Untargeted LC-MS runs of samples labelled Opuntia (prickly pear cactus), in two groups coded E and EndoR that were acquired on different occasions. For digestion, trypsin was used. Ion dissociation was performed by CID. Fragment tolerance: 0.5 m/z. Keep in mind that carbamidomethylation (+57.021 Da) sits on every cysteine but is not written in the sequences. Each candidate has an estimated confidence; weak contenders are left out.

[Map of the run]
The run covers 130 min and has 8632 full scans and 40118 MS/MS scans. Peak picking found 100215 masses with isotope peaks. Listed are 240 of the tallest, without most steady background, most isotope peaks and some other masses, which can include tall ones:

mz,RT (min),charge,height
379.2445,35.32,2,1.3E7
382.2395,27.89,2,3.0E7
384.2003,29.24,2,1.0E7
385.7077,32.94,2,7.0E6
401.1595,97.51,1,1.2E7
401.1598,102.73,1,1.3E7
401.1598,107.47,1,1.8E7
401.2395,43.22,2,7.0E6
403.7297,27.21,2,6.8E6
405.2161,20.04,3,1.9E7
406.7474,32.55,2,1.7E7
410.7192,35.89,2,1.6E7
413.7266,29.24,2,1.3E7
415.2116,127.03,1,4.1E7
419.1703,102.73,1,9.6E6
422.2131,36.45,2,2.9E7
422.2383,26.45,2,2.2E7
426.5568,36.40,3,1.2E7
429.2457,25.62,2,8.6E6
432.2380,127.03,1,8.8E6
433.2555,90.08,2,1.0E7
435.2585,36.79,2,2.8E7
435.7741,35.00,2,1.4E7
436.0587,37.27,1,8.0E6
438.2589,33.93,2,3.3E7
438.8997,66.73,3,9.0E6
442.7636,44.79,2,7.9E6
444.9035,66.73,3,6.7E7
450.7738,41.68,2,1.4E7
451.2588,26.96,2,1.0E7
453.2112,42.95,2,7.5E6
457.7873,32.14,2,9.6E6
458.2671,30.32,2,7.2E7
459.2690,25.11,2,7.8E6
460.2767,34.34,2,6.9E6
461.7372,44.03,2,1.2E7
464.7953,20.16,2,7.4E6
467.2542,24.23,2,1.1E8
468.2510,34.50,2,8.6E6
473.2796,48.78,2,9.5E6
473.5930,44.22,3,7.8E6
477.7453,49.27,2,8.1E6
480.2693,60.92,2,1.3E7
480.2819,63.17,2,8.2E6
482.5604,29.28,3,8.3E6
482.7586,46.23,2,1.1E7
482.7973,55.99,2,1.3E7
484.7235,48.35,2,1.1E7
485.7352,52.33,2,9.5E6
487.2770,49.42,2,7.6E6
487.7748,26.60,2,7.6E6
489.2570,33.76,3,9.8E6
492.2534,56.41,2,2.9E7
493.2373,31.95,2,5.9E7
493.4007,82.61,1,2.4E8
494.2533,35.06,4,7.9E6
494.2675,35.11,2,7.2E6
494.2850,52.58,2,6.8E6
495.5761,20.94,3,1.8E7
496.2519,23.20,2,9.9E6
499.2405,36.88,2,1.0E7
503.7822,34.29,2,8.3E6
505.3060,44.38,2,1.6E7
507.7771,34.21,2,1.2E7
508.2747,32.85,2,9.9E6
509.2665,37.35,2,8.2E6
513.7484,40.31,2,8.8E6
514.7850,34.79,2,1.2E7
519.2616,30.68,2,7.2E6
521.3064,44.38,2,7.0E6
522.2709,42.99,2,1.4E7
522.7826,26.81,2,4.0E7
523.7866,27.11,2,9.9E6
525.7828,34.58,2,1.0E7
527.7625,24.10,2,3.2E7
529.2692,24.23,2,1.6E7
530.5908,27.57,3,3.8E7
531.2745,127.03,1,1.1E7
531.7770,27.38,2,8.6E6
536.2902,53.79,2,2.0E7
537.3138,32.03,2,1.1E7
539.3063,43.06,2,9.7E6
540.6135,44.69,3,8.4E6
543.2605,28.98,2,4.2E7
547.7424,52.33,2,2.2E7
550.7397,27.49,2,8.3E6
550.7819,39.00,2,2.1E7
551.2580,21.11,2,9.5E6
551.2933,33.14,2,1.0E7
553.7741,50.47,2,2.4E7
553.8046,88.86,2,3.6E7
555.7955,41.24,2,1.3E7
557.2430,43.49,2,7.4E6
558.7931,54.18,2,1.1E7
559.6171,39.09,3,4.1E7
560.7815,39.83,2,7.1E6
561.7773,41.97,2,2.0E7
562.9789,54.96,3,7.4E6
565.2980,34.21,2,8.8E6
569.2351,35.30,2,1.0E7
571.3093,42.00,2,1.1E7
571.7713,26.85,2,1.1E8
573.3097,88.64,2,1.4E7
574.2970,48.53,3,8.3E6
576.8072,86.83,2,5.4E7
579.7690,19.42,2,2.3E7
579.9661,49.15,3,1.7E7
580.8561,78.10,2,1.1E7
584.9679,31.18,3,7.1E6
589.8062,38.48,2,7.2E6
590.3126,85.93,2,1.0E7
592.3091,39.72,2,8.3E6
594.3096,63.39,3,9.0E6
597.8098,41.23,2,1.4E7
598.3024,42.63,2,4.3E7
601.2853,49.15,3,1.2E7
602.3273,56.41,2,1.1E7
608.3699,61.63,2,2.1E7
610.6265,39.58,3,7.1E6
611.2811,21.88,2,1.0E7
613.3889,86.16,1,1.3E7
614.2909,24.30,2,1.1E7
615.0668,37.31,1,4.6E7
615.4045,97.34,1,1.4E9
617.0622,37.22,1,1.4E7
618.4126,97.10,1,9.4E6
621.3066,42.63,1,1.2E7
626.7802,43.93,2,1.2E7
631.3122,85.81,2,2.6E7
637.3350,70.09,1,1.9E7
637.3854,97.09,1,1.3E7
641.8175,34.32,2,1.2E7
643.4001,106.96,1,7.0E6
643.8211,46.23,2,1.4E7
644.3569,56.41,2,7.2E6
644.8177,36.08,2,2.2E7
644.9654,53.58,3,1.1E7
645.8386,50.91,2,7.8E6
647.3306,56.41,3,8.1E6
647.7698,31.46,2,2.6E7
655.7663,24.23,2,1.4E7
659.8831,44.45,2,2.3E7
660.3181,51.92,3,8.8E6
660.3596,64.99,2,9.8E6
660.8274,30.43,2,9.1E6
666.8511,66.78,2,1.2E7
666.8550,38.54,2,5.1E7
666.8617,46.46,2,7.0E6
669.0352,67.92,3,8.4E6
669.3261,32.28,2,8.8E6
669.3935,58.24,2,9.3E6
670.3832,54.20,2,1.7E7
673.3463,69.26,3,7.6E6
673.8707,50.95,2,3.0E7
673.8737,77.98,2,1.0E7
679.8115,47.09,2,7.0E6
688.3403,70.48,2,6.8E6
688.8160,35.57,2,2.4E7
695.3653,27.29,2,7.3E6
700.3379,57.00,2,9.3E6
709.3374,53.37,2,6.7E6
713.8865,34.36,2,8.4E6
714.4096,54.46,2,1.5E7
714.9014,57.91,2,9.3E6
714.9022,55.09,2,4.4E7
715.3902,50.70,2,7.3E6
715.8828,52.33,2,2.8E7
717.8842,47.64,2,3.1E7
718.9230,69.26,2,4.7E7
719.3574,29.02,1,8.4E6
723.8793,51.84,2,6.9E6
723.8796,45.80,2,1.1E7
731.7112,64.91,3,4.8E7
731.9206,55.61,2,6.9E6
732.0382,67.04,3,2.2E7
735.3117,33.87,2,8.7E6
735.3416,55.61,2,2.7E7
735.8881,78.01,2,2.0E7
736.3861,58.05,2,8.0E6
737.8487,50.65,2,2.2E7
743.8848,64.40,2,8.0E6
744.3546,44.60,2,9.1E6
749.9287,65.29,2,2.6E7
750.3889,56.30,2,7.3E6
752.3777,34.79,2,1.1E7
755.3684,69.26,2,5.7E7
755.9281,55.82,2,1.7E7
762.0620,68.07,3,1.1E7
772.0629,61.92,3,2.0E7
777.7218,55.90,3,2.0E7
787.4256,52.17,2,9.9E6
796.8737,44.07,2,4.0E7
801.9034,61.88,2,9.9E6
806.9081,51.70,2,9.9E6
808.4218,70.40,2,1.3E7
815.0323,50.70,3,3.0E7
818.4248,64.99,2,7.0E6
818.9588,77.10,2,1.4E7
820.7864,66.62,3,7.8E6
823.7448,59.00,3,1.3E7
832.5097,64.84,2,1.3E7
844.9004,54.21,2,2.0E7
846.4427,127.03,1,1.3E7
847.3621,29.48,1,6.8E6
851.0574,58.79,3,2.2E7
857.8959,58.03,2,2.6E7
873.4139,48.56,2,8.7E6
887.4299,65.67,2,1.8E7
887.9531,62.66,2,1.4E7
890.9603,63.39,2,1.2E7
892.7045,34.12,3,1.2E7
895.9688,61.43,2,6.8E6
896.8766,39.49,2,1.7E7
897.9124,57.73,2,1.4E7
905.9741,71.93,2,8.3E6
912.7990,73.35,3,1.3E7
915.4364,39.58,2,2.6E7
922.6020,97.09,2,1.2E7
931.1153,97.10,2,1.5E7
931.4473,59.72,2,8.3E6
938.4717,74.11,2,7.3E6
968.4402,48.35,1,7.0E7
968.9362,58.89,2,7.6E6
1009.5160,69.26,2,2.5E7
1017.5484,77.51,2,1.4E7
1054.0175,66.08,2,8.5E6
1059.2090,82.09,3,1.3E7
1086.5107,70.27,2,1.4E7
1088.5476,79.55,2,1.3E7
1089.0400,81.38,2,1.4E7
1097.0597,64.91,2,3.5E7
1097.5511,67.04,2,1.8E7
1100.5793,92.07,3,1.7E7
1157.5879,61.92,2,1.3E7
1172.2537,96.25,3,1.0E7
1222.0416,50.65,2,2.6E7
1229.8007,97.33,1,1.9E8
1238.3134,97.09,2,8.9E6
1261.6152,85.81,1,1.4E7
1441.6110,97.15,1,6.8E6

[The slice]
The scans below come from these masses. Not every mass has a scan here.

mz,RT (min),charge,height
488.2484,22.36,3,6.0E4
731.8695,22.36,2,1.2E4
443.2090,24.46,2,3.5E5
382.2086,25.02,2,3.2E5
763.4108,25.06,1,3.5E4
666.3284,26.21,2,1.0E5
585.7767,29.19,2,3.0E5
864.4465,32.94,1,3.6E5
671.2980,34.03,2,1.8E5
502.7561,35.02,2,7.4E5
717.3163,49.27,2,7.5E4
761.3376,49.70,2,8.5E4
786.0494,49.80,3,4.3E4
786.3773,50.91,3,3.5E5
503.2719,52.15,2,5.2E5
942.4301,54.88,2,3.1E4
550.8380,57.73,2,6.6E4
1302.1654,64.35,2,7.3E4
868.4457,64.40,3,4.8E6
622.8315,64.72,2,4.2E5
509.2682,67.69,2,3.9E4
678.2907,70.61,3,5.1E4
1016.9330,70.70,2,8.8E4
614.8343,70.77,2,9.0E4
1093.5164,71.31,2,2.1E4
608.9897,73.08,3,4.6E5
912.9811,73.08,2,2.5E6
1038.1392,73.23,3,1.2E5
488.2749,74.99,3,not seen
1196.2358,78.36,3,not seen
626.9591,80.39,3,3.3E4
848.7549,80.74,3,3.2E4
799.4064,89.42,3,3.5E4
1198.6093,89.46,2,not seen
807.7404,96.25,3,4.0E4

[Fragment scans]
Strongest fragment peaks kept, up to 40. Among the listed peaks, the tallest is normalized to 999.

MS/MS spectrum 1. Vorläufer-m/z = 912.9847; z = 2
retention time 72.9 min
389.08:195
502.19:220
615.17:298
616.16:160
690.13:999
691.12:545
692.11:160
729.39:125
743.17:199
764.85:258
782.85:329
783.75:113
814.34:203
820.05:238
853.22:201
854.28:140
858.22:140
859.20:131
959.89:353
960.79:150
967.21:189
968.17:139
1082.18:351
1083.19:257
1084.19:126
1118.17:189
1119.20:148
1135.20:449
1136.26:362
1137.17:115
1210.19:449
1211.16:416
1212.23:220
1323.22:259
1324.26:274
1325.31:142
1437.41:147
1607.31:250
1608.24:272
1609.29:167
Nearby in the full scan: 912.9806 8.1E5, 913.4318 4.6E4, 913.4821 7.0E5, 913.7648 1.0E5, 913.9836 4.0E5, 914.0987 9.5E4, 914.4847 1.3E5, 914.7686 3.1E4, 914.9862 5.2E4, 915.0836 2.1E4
Peak annotations: y6 690.13; y7 853.22; y8 967.21; y9 1082.18; y10 1210.19; y11 1323.22; y13^2 782.85; b3 389.08; b4 502.19; b5 615.17; b6 743.17; b7 858.22; b9 1135.20; b9-NH3 1118.17; b5 13C 616.16; y6 13C 691.12; y7 13C 854.28; y8 13C 968.17; y9 13C 1083.19; b9-NH3 13C 1119.20; b9 13C 1136.26; y10 13C 1211.16
Putative IDs:
1) FLQILQDNYPEFVAK (99%)

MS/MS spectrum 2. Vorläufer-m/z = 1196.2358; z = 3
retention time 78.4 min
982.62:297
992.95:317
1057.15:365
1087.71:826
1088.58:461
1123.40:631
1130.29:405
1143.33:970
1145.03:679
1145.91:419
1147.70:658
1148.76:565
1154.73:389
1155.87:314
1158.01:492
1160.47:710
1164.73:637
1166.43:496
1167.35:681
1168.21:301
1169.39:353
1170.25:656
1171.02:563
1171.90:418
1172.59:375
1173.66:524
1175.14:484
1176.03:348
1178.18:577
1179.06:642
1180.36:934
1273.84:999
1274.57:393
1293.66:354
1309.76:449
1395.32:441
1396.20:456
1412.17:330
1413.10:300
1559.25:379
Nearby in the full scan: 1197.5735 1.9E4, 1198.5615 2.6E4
Peak annotations: y19^2 1087.71; y20^2 1145.03; y23^2 1273.84; y25^2 1395.32
Putative IDs:
1) TVAVVVLDGWGEADPDPYNCIHVADTPTMDSLK as its M+1 isotope (60%)
2) other (40%)

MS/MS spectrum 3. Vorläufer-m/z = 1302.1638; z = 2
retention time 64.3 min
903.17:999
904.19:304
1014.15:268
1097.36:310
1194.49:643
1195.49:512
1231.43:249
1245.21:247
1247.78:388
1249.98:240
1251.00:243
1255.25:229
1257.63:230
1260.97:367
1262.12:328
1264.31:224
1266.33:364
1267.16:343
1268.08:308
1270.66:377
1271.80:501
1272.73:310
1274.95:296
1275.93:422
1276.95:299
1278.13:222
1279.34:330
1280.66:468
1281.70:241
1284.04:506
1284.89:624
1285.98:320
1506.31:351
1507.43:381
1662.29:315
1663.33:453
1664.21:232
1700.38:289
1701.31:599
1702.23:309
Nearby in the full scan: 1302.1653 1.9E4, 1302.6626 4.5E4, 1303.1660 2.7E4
Peak annotations: y9 903.17; y12 1231.43; y14 1506.31; y23^2 1194.49; b11 1097.36; y10-NH3 1014.15; y9 13C 904.19; y14 13C 1507.43
Putative IDs:
1) SKPETGEVIGVFQSLQPSDTDLGAK (60%)
2) other (40%)

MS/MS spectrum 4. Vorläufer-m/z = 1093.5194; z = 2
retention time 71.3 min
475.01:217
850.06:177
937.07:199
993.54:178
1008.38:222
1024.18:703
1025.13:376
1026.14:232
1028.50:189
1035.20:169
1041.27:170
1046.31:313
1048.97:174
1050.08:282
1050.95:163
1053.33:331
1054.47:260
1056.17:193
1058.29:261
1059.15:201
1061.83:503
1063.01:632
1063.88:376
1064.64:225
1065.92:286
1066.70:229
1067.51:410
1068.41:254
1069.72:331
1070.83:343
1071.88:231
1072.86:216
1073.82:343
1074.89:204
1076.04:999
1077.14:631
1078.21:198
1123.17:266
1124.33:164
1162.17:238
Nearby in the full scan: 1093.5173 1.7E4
Peak annotations: none
Putative IDs: no reliable match

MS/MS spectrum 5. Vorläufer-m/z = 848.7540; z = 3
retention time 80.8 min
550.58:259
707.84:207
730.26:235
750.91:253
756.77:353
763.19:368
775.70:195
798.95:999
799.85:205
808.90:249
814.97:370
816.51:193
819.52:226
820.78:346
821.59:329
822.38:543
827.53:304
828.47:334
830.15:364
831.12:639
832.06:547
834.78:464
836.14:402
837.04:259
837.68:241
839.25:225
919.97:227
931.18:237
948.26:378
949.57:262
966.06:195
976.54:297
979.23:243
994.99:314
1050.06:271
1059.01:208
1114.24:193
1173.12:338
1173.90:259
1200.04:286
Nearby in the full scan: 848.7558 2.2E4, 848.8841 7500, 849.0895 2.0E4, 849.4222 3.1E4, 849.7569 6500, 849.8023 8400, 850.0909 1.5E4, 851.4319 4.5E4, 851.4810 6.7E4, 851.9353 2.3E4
Peak annotations: y7 763.19; y9 948.26; b9 979.23; b15^2 798.95; b16^2 827.53; b18^2 919.97; b19^2 976.54; b20^2 1050.06; b21^2 1114.24
Putative IDs:
1) FGNIEM[Oxidation]SPSAGVLNYGQGLFEGLK (60%)
2) other (40%)

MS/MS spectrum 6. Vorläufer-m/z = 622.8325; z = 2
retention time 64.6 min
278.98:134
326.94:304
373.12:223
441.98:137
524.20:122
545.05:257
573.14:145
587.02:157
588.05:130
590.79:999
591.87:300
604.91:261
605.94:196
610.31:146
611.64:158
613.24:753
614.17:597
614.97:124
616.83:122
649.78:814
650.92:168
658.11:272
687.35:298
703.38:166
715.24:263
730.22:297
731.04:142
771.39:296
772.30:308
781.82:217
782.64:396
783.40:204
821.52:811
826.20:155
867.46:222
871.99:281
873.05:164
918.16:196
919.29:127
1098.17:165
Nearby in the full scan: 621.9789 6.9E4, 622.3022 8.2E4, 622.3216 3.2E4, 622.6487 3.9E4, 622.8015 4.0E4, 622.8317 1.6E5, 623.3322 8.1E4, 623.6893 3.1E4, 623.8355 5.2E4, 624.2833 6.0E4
Peak annotations: y3 373.12; y5 545.05; y6 658.11; y7 771.39; y8 918.16; b4 326.94; b6 587.02; b9 871.99; b11 1098.17; b9 13C 873.05; y8 13C 919.29
Putative IDs:
1) PGGDM[Oxidation]ILGDLLK (99%)

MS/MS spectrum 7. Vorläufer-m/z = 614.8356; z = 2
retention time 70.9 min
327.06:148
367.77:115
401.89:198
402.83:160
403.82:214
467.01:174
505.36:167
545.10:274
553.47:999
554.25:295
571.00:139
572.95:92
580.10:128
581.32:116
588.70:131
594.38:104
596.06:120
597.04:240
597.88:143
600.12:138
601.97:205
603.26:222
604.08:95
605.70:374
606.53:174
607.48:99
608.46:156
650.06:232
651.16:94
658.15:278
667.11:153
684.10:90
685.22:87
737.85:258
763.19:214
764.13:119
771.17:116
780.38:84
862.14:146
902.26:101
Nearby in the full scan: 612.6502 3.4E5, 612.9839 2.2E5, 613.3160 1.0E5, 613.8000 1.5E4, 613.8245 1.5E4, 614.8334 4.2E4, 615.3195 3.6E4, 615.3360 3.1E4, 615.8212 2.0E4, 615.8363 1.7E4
Peak annotations: y5 545.10; y6 658.15; y7 771.17; y8 902.26; b4 327.06; b6 571.00; b7 684.10; prec-H2O^2 605.70
Putative IDs:
1) PGGDMILGDLLK (45%)
2) other (55%)

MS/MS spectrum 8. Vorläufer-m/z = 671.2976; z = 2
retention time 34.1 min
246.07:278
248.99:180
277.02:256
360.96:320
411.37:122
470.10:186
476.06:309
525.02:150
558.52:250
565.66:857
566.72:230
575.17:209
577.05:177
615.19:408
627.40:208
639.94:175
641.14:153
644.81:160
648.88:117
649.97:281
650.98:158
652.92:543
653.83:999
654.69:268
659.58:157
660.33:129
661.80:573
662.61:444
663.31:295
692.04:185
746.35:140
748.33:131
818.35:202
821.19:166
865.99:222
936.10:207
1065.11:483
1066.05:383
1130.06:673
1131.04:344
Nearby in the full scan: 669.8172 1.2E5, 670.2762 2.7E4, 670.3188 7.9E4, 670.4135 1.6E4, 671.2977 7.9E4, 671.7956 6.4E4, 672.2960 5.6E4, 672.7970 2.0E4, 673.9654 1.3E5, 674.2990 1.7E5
Peak annotations: y4 476.06; y5 577.05; y6 692.04; y7 821.19; y8 936.10; y9 1065.11; b2 277.02; b5 649.97; b7 865.99; a2 248.99; prec-H2O^2 661.80; b5 13C 650.98; y9 13C 1066.05
Putative IDs:
1) YLEDEDTPTMK (99%)

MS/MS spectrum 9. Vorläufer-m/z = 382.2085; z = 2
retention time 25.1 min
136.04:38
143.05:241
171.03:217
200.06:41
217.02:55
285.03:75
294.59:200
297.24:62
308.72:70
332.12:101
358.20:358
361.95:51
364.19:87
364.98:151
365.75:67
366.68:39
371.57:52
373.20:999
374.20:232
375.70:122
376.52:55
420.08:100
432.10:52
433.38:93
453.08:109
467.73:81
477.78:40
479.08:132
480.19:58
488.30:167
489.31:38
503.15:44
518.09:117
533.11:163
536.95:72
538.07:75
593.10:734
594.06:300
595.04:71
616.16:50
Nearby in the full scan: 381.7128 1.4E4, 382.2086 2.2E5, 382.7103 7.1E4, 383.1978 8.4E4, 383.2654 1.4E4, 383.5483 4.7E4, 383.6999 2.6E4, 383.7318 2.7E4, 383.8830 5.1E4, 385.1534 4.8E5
Peak annotations: y3 332.12; y4 479.08; y5 593.10; y5^2 297.24; b2 171.03; b3 285.03; b4 432.10; b5 503.15; a2 143.05; prec-H2O^2 373.20; y4 13C 480.19; y5 13C 594.06
Putative IDs:
1) GINFANK (90%)

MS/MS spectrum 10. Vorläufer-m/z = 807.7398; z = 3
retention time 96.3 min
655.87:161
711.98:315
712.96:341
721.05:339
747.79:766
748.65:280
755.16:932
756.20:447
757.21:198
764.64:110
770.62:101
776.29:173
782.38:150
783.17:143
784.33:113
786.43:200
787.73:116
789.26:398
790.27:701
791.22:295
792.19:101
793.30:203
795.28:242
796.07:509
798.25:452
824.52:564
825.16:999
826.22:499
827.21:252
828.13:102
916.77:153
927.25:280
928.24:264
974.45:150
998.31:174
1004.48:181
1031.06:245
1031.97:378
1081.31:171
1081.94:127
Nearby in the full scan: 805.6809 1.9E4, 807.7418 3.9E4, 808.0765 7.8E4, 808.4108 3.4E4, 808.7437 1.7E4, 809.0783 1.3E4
Peak annotations: y7 755.16; y9 927.25; y10 998.31; b12^2 711.98; b13^2 747.79; b14^2 798.25; b19^2 1031.97; b14-H2O^2 789.26; y7 13C 756.20
Putative IDs:
1) ELVDDDEFFEALATAPVEAVIK (60%)
2) other (40%)

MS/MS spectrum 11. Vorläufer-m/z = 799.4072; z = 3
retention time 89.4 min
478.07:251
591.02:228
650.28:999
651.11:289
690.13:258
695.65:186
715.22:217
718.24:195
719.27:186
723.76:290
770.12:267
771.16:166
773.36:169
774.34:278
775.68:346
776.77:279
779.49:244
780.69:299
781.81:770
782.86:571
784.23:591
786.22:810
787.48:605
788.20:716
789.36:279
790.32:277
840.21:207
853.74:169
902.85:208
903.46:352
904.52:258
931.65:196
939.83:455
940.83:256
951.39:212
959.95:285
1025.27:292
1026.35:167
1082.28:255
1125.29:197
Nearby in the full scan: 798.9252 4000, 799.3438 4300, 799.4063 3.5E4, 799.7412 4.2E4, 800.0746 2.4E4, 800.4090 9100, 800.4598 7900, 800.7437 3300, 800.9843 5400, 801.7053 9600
Peak annotations: y4 478.07; y15^2 840.21; y17^2 939.83; b7 718.24; b14^2 723.76; b17^2 903.46; b18^2 959.95
Putative IDs:
1) DTSTLAENNVAENSFIVIMLSK (90%)

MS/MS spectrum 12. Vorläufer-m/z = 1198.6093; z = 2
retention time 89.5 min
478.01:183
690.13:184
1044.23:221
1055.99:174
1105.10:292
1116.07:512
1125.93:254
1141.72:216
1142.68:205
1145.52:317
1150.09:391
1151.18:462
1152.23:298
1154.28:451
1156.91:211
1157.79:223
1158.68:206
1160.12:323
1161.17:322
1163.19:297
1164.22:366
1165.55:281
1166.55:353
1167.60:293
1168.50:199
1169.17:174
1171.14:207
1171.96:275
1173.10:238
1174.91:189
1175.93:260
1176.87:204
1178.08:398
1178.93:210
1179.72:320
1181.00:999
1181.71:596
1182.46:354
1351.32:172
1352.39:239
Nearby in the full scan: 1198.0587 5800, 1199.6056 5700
Peak annotations: y6 or a7 690.13
Putative IDs:
1) DTSTLAENNVAENSFIVIMLSK (60%)
2) other (40%)

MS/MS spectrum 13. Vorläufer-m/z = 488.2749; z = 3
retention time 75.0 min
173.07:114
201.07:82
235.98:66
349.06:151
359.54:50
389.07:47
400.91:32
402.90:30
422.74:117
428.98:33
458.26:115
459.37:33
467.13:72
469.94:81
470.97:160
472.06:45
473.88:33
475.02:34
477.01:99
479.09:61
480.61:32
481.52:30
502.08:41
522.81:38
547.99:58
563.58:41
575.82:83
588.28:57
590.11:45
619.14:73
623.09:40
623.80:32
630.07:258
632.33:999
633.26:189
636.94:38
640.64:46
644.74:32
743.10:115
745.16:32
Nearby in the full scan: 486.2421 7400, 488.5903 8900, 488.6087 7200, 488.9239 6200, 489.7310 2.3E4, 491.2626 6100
Peak annotations: y5 632.33; y7^2 422.74; b6 619.14; b7^2 359.54; b11^2 588.28; b12^2 644.74; y5 13C 633.26
Putative IDs:
1) NGRYGAVITDKIR (75%)
2) other (25%)

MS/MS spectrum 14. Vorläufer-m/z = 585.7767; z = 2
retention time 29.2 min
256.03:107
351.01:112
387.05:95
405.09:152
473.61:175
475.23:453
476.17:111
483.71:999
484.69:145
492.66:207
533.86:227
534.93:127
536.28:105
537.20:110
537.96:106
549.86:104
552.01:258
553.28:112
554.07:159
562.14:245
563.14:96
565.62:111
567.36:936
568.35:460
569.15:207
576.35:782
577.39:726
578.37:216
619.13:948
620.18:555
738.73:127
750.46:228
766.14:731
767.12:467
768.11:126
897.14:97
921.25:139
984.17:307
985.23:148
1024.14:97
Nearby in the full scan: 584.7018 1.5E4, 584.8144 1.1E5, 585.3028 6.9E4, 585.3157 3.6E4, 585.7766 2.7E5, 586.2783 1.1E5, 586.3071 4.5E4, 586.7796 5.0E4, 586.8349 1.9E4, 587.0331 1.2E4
Peak annotations: y5 562.14; y6 619.13; y7 766.14; y8 897.14; y9 984.17; y9^2 492.66; y10^2 536.28; b4 405.09; b5 552.01; b10 1024.14; b3-H2O 256.03; b4-H2O or y3-NH3 387.05; prec-H2O^2 576.35; y5 13C 563.14; y9 13C 985.23
Putative IDs:
1) VSSMFGGTQEK (99%)

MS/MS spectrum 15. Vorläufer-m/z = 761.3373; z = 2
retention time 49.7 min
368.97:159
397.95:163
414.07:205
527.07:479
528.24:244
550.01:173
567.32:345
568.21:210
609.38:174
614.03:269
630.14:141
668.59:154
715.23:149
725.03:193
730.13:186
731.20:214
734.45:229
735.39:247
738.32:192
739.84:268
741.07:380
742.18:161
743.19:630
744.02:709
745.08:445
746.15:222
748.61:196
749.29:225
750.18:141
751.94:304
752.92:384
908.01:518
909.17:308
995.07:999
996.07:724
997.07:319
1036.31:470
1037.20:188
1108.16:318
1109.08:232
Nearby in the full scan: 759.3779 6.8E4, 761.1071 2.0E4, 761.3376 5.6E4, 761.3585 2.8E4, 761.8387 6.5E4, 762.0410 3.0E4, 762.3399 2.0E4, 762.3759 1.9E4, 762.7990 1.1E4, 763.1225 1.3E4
Peak annotations: y8 908.01; y9 995.07; y10 1108.16; b5 414.07; b6 527.07; b7 614.03; prec-H2O^2 751.94; prec-NH3^2 752.92; y8 13C 909.17; y9 13C 996.07; y10 13C 1109.08
Putative IDs:
1) AGADVISPSDMMDGR (90%)

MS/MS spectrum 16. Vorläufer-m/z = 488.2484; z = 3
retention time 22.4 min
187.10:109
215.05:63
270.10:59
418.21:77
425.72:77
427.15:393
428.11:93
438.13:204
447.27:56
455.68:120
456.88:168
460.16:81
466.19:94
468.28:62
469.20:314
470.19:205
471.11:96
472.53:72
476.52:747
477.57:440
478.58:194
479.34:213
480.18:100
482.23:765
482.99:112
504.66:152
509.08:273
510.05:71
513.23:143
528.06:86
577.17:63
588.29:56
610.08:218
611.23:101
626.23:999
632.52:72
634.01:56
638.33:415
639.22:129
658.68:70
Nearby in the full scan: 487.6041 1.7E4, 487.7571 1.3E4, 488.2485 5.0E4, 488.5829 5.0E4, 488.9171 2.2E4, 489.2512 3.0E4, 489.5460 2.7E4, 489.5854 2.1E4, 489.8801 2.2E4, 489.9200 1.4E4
Peak annotations: y5 509.08; y9^2 455.68; b2 270.10; b12^2 577.17; b13^2 658.68; y12-H2O^2 588.29; y8^2 or b8^2 427.15; y4 or b4 438.13; y10^2 or b10^2 513.23; y6 or b6 610.08; prec-H2O^3 482.23; y5 13C 510.05
Putative IDs:
1) LRPADGNETAGAYK (99%)

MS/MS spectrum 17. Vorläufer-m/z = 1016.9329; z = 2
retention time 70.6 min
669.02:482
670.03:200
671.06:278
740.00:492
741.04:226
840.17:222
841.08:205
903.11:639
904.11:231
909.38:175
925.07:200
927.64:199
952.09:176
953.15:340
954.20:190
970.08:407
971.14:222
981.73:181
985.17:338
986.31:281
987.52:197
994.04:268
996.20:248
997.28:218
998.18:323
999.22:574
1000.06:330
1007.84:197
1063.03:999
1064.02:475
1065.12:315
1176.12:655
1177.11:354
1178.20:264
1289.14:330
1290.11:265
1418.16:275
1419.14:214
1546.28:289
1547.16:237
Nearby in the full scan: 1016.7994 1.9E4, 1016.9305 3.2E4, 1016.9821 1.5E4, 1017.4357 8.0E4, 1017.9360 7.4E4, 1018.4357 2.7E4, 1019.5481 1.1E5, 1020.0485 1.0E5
Peak annotations: y5 669.02; y6 740.00; y7 903.11; y8 1063.03; y9 1176.12; y10 1289.14; y11 1418.16; y12 1546.28; b8 970.08; b7-NH3 840.17; b8-H2O 952.09; prec-H2O^2 1007.84; y5 13C 670.03; y6 13C 741.04; y7 13C 904.11; b8 13C 971.14; y8 13C 1064.02; y9 13C 1177.11; y10 13C 1290.11; y11 13C 1419.14; y12 13C 1547.16
Putative IDs:
1) WSNVQELLCYACDSCK (99%)

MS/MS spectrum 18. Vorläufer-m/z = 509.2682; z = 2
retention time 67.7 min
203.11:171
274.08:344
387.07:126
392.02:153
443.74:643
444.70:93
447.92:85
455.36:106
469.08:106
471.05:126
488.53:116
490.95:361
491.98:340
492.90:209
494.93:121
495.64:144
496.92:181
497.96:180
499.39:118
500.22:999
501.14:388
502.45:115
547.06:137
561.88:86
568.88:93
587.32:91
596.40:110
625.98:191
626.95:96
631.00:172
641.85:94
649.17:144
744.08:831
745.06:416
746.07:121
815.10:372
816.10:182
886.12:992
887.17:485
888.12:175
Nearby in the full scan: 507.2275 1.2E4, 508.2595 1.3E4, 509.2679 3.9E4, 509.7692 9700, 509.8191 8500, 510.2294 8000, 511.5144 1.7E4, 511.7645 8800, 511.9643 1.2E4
Peak annotations: y2 203.11; y3 274.08; y4 387.07; y5 547.06; b4 471.05; b5 631.00; b6 744.08; b7 815.10; b8 886.12; prec-H2O^2 500.22; b6 13C 745.06; b7 13C 816.10; b8 13C 887.17
Putative IDs:
1) IEVECIAAL (99%)

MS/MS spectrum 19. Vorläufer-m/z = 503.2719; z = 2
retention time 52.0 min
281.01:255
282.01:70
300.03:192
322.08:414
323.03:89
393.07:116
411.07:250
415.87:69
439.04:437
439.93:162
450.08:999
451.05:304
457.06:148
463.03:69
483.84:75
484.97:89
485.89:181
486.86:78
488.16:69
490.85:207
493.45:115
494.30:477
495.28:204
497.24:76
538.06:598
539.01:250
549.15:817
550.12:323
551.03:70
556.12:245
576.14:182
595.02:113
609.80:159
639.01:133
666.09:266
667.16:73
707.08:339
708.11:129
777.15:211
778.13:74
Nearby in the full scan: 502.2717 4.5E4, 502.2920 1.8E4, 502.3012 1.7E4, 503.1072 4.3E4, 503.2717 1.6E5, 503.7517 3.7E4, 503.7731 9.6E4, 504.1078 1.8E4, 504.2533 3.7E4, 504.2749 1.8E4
Peak annotations: y2 322.08; y3 393.07; y4 450.08; y5 549.15; y7 777.15; b4 457.06; b5 556.12; b4-H2O or y8^2 439.04; prec-H2O^2 494.30; y4 13C 451.05; y5 13C 550.12; y7 13C 778.13
Putative IDs:
1) EVDIVGAFR (99%)

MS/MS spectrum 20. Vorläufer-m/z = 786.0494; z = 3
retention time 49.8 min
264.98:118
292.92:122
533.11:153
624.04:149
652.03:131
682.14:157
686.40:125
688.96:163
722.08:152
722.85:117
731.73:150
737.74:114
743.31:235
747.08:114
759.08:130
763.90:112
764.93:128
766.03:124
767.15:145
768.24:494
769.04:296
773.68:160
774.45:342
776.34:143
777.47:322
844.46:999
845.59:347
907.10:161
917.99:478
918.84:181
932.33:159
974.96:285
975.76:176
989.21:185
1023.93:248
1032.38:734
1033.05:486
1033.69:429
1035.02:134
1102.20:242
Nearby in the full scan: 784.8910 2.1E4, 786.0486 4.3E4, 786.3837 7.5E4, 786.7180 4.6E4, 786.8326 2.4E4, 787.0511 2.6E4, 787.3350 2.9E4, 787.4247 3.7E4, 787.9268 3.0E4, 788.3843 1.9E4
Peak annotations: y13^2 686.40; y14^2 743.31; y16^2 844.46; y17^2 917.99; y19^3 688.96; b2 292.92; a2 264.98; y18^2 or b18-H2O^2 974.96; y19^2 or b19-H2O^2 1032.38
Putative IDs:
1) YEDNFDSNSNVVVAITPTDKK (90%)

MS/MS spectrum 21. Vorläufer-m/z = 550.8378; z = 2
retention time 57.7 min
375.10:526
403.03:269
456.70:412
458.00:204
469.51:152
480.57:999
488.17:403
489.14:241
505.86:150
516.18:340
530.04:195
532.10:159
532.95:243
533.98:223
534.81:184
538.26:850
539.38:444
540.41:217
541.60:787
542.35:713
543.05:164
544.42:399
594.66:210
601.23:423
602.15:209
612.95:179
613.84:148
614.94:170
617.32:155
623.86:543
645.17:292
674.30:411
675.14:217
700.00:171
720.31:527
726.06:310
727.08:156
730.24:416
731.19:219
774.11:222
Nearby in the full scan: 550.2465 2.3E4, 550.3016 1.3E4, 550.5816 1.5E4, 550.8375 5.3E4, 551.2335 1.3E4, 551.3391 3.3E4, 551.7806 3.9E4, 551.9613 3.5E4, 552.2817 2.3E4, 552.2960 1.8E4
Peak annotations: y3 375.10; y4 488.17; y5 601.23; y6 730.24; prec-H2O^2 541.60; y5 13C 602.15; y6 13C 731.19
Putative IDs:
1) IGSLEILTVR (90%)

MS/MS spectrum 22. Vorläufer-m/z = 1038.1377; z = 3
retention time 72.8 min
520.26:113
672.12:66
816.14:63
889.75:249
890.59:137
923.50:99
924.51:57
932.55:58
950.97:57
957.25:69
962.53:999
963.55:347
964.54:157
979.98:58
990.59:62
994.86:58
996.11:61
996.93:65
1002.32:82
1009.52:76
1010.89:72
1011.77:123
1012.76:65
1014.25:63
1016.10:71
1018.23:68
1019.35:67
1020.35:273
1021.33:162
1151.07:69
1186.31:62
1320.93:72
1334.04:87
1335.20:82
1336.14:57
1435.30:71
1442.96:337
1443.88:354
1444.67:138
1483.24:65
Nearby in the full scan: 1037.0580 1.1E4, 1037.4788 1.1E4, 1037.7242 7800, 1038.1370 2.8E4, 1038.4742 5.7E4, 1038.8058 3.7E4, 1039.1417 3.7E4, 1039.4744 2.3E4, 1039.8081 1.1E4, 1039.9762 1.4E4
Peak annotations: y9^2 520.26; y24^2 1442.96; y24^3 962.53; a8 923.50
Putative IDs:
1) NLPSYCTDHMDPTSCFFPQNLINNVK (90%)

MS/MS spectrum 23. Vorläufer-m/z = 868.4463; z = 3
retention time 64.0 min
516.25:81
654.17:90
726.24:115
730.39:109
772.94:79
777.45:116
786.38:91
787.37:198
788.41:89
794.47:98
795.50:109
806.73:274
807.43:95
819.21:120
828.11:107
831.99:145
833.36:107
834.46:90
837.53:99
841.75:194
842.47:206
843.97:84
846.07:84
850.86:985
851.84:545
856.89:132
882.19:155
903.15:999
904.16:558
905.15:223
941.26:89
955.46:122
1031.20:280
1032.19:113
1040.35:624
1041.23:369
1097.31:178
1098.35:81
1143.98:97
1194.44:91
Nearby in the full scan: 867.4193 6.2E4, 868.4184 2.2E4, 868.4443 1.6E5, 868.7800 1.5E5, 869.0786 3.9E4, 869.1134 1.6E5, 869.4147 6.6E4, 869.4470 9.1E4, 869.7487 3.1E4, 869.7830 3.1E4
Peak annotations: y9 903.15; y10 1031.20; y10^2 516.25; y16^2 831.99; y23^2 1194.44; b8 828.11; b9 941.26; b11 1097.31; b14^2 730.39; b16^2 850.86; b16-H2O^2 841.75; y9 13C 904.16; y10 13C 1032.19; b11 13C 1098.35
Putative IDs:
1) SKPETGEVIGVFQSLQPSDTDLGAK (90%)

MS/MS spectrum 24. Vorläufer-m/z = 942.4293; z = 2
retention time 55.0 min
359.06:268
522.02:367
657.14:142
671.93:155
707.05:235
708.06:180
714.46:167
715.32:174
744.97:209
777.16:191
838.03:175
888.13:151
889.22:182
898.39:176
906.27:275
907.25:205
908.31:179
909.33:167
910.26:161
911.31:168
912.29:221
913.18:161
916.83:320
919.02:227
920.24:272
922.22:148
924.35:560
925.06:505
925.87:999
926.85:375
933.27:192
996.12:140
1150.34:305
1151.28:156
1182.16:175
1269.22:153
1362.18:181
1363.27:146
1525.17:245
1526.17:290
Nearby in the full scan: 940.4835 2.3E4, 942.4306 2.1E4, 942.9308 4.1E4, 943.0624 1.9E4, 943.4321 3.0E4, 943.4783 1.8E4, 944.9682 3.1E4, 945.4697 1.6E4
Peak annotations: y3 359.06; y4 522.02; y6 707.05; y7 838.03; y9 996.12; y11 1182.16; y12 1269.22; b9 888.13; b14 1362.18; b15 1525.17; prec-H2O^2 933.27; b14 13C 1363.27; b15 13C 1526.17
Putative IDs:
1) ADALMLSGESAMGQYPDK (99%)

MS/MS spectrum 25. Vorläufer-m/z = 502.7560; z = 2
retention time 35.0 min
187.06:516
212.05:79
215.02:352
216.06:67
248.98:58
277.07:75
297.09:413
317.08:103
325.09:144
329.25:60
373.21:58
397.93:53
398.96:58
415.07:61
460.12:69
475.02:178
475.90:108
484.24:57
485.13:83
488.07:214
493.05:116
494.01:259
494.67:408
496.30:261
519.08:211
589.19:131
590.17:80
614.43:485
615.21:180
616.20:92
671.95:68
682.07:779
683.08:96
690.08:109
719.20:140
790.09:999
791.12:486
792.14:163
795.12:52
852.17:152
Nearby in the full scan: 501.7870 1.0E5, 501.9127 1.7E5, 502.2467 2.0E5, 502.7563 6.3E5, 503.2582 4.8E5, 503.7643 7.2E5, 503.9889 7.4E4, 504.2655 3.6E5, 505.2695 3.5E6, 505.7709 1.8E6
Peak annotations: y4 475.02; y6 719.20; y7 790.09; b2 215.02; b4 415.07; a2 187.06; prec-NH3^2 494.67; y7 13C 791.12
Putative IDs:
1) TLAEDAAWK (65%)
2) other (35%)

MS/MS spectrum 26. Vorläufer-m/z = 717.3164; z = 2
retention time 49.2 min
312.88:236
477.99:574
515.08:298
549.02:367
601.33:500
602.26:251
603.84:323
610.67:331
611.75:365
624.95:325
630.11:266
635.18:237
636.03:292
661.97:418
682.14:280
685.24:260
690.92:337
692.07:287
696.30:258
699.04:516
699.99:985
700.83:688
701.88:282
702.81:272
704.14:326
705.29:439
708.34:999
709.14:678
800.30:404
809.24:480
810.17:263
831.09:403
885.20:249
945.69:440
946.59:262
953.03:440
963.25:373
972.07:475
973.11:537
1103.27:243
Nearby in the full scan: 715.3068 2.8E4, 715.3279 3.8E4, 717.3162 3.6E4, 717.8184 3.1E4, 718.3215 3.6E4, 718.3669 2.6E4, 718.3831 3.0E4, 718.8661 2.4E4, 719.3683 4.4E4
Peak annotations: y4 477.99; y5 549.02; y6 661.97; y7 809.24; y8 972.07; y9 1103.27; b5 624.95; b7 885.20; b3-H2O 312.88; prec-H2O^2 708.34; y7 13C 810.17
Putative IDs:
1) NDTMYFIADSEK (99%)

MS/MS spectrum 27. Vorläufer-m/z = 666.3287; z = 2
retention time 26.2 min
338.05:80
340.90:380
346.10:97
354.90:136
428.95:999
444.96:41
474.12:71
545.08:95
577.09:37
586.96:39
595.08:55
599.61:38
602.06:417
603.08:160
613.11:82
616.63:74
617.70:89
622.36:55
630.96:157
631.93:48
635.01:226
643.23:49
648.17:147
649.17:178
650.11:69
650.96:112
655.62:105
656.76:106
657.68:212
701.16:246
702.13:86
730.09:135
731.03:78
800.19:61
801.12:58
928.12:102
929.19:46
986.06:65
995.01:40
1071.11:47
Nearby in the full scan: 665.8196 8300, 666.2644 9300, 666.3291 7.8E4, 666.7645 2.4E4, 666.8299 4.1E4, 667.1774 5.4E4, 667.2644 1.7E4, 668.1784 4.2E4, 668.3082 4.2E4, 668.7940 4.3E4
Peak annotations: y3 346.10; y4 474.12; y5 545.08; y6 602.06; y7 701.16; y8 800.19; y9 928.12; b6 630.96; b7 730.09; b6-H2O 613.11; y6 13C 603.08; b6 13C 631.93; y7 13C 702.13; b7 13C 731.03; y9 13C 929.19
Putative IDs:
1) SGCVQVVGAQGNR (99%)

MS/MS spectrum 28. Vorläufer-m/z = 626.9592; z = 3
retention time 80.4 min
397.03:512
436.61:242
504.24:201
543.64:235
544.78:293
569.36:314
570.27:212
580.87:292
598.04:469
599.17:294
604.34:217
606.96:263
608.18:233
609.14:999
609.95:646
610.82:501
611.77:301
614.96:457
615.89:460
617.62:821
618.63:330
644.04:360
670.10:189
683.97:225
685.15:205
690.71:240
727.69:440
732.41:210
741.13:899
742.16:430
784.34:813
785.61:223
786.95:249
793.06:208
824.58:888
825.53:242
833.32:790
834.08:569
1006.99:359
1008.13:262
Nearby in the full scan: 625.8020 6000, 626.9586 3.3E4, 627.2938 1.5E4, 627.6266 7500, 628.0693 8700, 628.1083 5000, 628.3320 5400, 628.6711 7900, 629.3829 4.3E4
Peak annotations: y3 397.03; y7 741.13; y8^2 436.61; y10^2 544.78; y15^2 833.32; b6 644.04; b9^2 504.24; b10^2 569.36; b11^2 598.04; b15^2 785.61; y7 13C 742.16
Putative IDs:
1) NVAEMVFSEMGSSLSYK (90%)

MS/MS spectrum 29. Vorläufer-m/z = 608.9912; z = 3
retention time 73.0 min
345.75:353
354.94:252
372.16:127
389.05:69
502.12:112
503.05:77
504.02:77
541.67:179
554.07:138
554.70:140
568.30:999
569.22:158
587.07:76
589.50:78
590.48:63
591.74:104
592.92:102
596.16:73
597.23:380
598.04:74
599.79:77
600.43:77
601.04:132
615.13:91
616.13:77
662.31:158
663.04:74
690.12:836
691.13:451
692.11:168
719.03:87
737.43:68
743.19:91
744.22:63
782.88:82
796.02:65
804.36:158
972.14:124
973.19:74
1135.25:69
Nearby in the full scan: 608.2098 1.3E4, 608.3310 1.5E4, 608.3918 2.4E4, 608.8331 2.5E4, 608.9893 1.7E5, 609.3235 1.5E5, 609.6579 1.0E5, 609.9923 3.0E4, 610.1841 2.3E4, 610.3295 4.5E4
The same neutral mass as scan 1, at another charge and at about the same time. Shared peaks include that scan's b3, b4, b5, b6, b9, y6 and y13^2.
Peak annotations: y6 690.12; y6^2 345.75; y9^2 541.67; y11^2 662.31; y12^2 719.03; y13^2 782.88; b3 389.05; b4 502.12; b5 615.13; b6 743.19; b6^2 372.16; b9 1135.25; b9^2 568.30; b13^2 804.36; b5-H2O or y10-NH3^2 597.23; y6 13C 691.13
Putative IDs:
1) FLQILQDNYPEFVAK (99%)

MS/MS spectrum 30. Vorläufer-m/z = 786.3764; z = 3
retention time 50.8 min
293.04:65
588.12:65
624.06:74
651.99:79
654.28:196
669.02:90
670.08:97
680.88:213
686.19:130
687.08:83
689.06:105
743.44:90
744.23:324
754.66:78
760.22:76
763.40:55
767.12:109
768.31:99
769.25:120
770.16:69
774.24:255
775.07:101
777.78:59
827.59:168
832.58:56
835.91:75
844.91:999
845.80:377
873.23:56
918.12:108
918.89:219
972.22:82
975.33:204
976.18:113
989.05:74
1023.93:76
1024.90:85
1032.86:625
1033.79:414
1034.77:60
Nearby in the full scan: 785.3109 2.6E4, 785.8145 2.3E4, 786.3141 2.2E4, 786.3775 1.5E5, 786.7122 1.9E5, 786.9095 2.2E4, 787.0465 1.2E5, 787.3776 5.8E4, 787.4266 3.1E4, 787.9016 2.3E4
Peak annotations: y5 588.12; y6 689.06; y8 873.23; y9 972.22; y13^2 686.19; y14^2 743.44; y16^2 844.91; y17^2 918.12; y19^2 1032.86; b2 293.04; b5 670.08; y15-H2O^2 777.78; y19-H2O^2 1023.93; b5-H2O 651.99; b6-H2O 767.12; b14-H2O^2 769.25; y18^2 or b18-H2O^2 975.33
Putative IDs:
1) YEDN[Deamidated]FDSNSNVVVAITPTDKK (40%)
2) YEDNFDSN[Deamidated]SNVVVAITPTDKK (35%)
3) YEDNFDSNSN[Deamidated]VVVAITPTDKK (20%)

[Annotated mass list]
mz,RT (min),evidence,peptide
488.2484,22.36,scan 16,LRPADGNETAGAYK
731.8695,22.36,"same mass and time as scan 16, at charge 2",LRPADGNETAGAYK
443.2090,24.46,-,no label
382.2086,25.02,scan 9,GINFANK
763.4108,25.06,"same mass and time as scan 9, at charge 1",GINFANK
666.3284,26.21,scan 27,SGCVQVVGAQGNR
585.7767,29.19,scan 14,VSSMFGGTQEK
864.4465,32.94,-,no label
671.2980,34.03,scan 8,YLEDEDTPTMK
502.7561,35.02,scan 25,TLAEDAAWK (uncertain)
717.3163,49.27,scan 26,NDTMYFIADSEK
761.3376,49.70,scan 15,AGADVISPSDMMDGR
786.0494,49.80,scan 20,YEDNFDSNSNVVVAITPTDKK
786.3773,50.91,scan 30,YEDN[Deamidated]FDSNSNVVVAITPTDKK (site uncertain)
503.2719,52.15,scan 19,EVDIVGAFR
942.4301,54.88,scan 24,ADALMLSGESAMGQYPDK
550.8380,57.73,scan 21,IGSLEILTVR
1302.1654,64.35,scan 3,SKPETGEVIGVFQSLQPSDTDLGAK (uncertain)
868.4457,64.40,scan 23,SKPETGEVIGVFQSLQPSDTDLGAK
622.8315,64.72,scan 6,PGGDM[Oxidation]ILGDLLK
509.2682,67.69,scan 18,IEVECIAAL
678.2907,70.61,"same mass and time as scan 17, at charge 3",WSNVQELLCYACDSCK
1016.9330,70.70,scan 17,WSNVQELLCYACDSCK
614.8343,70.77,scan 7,PGGDMILGDLLK (only a guess)
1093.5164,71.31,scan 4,no label
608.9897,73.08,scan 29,FLQILQDNYPEFVAK
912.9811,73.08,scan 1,FLQILQDNYPEFVAK
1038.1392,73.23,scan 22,NLPSYCTDHMDPTSCFFPQNLINNVK
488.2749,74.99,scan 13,NGRYGAVITDKIR (uncertain)
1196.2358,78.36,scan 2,TVAVVVLDGWGEADPDPYNCIHVADTPTMDSLK as its M+1 isotope (uncertain)
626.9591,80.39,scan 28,NVAEMVFSEMGSSLSYK
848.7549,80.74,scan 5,FGNIEM[Oxidation]SPSAGVLNYGQGLFEGLK (uncertain)
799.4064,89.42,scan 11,DTSTLAENNVAENSFIVIMLSK
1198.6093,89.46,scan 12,DTSTLAENNVAENSFIVIMLSK (uncertain)
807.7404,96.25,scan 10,ELVDDDEFFEALATAPVEAVIK (uncertain)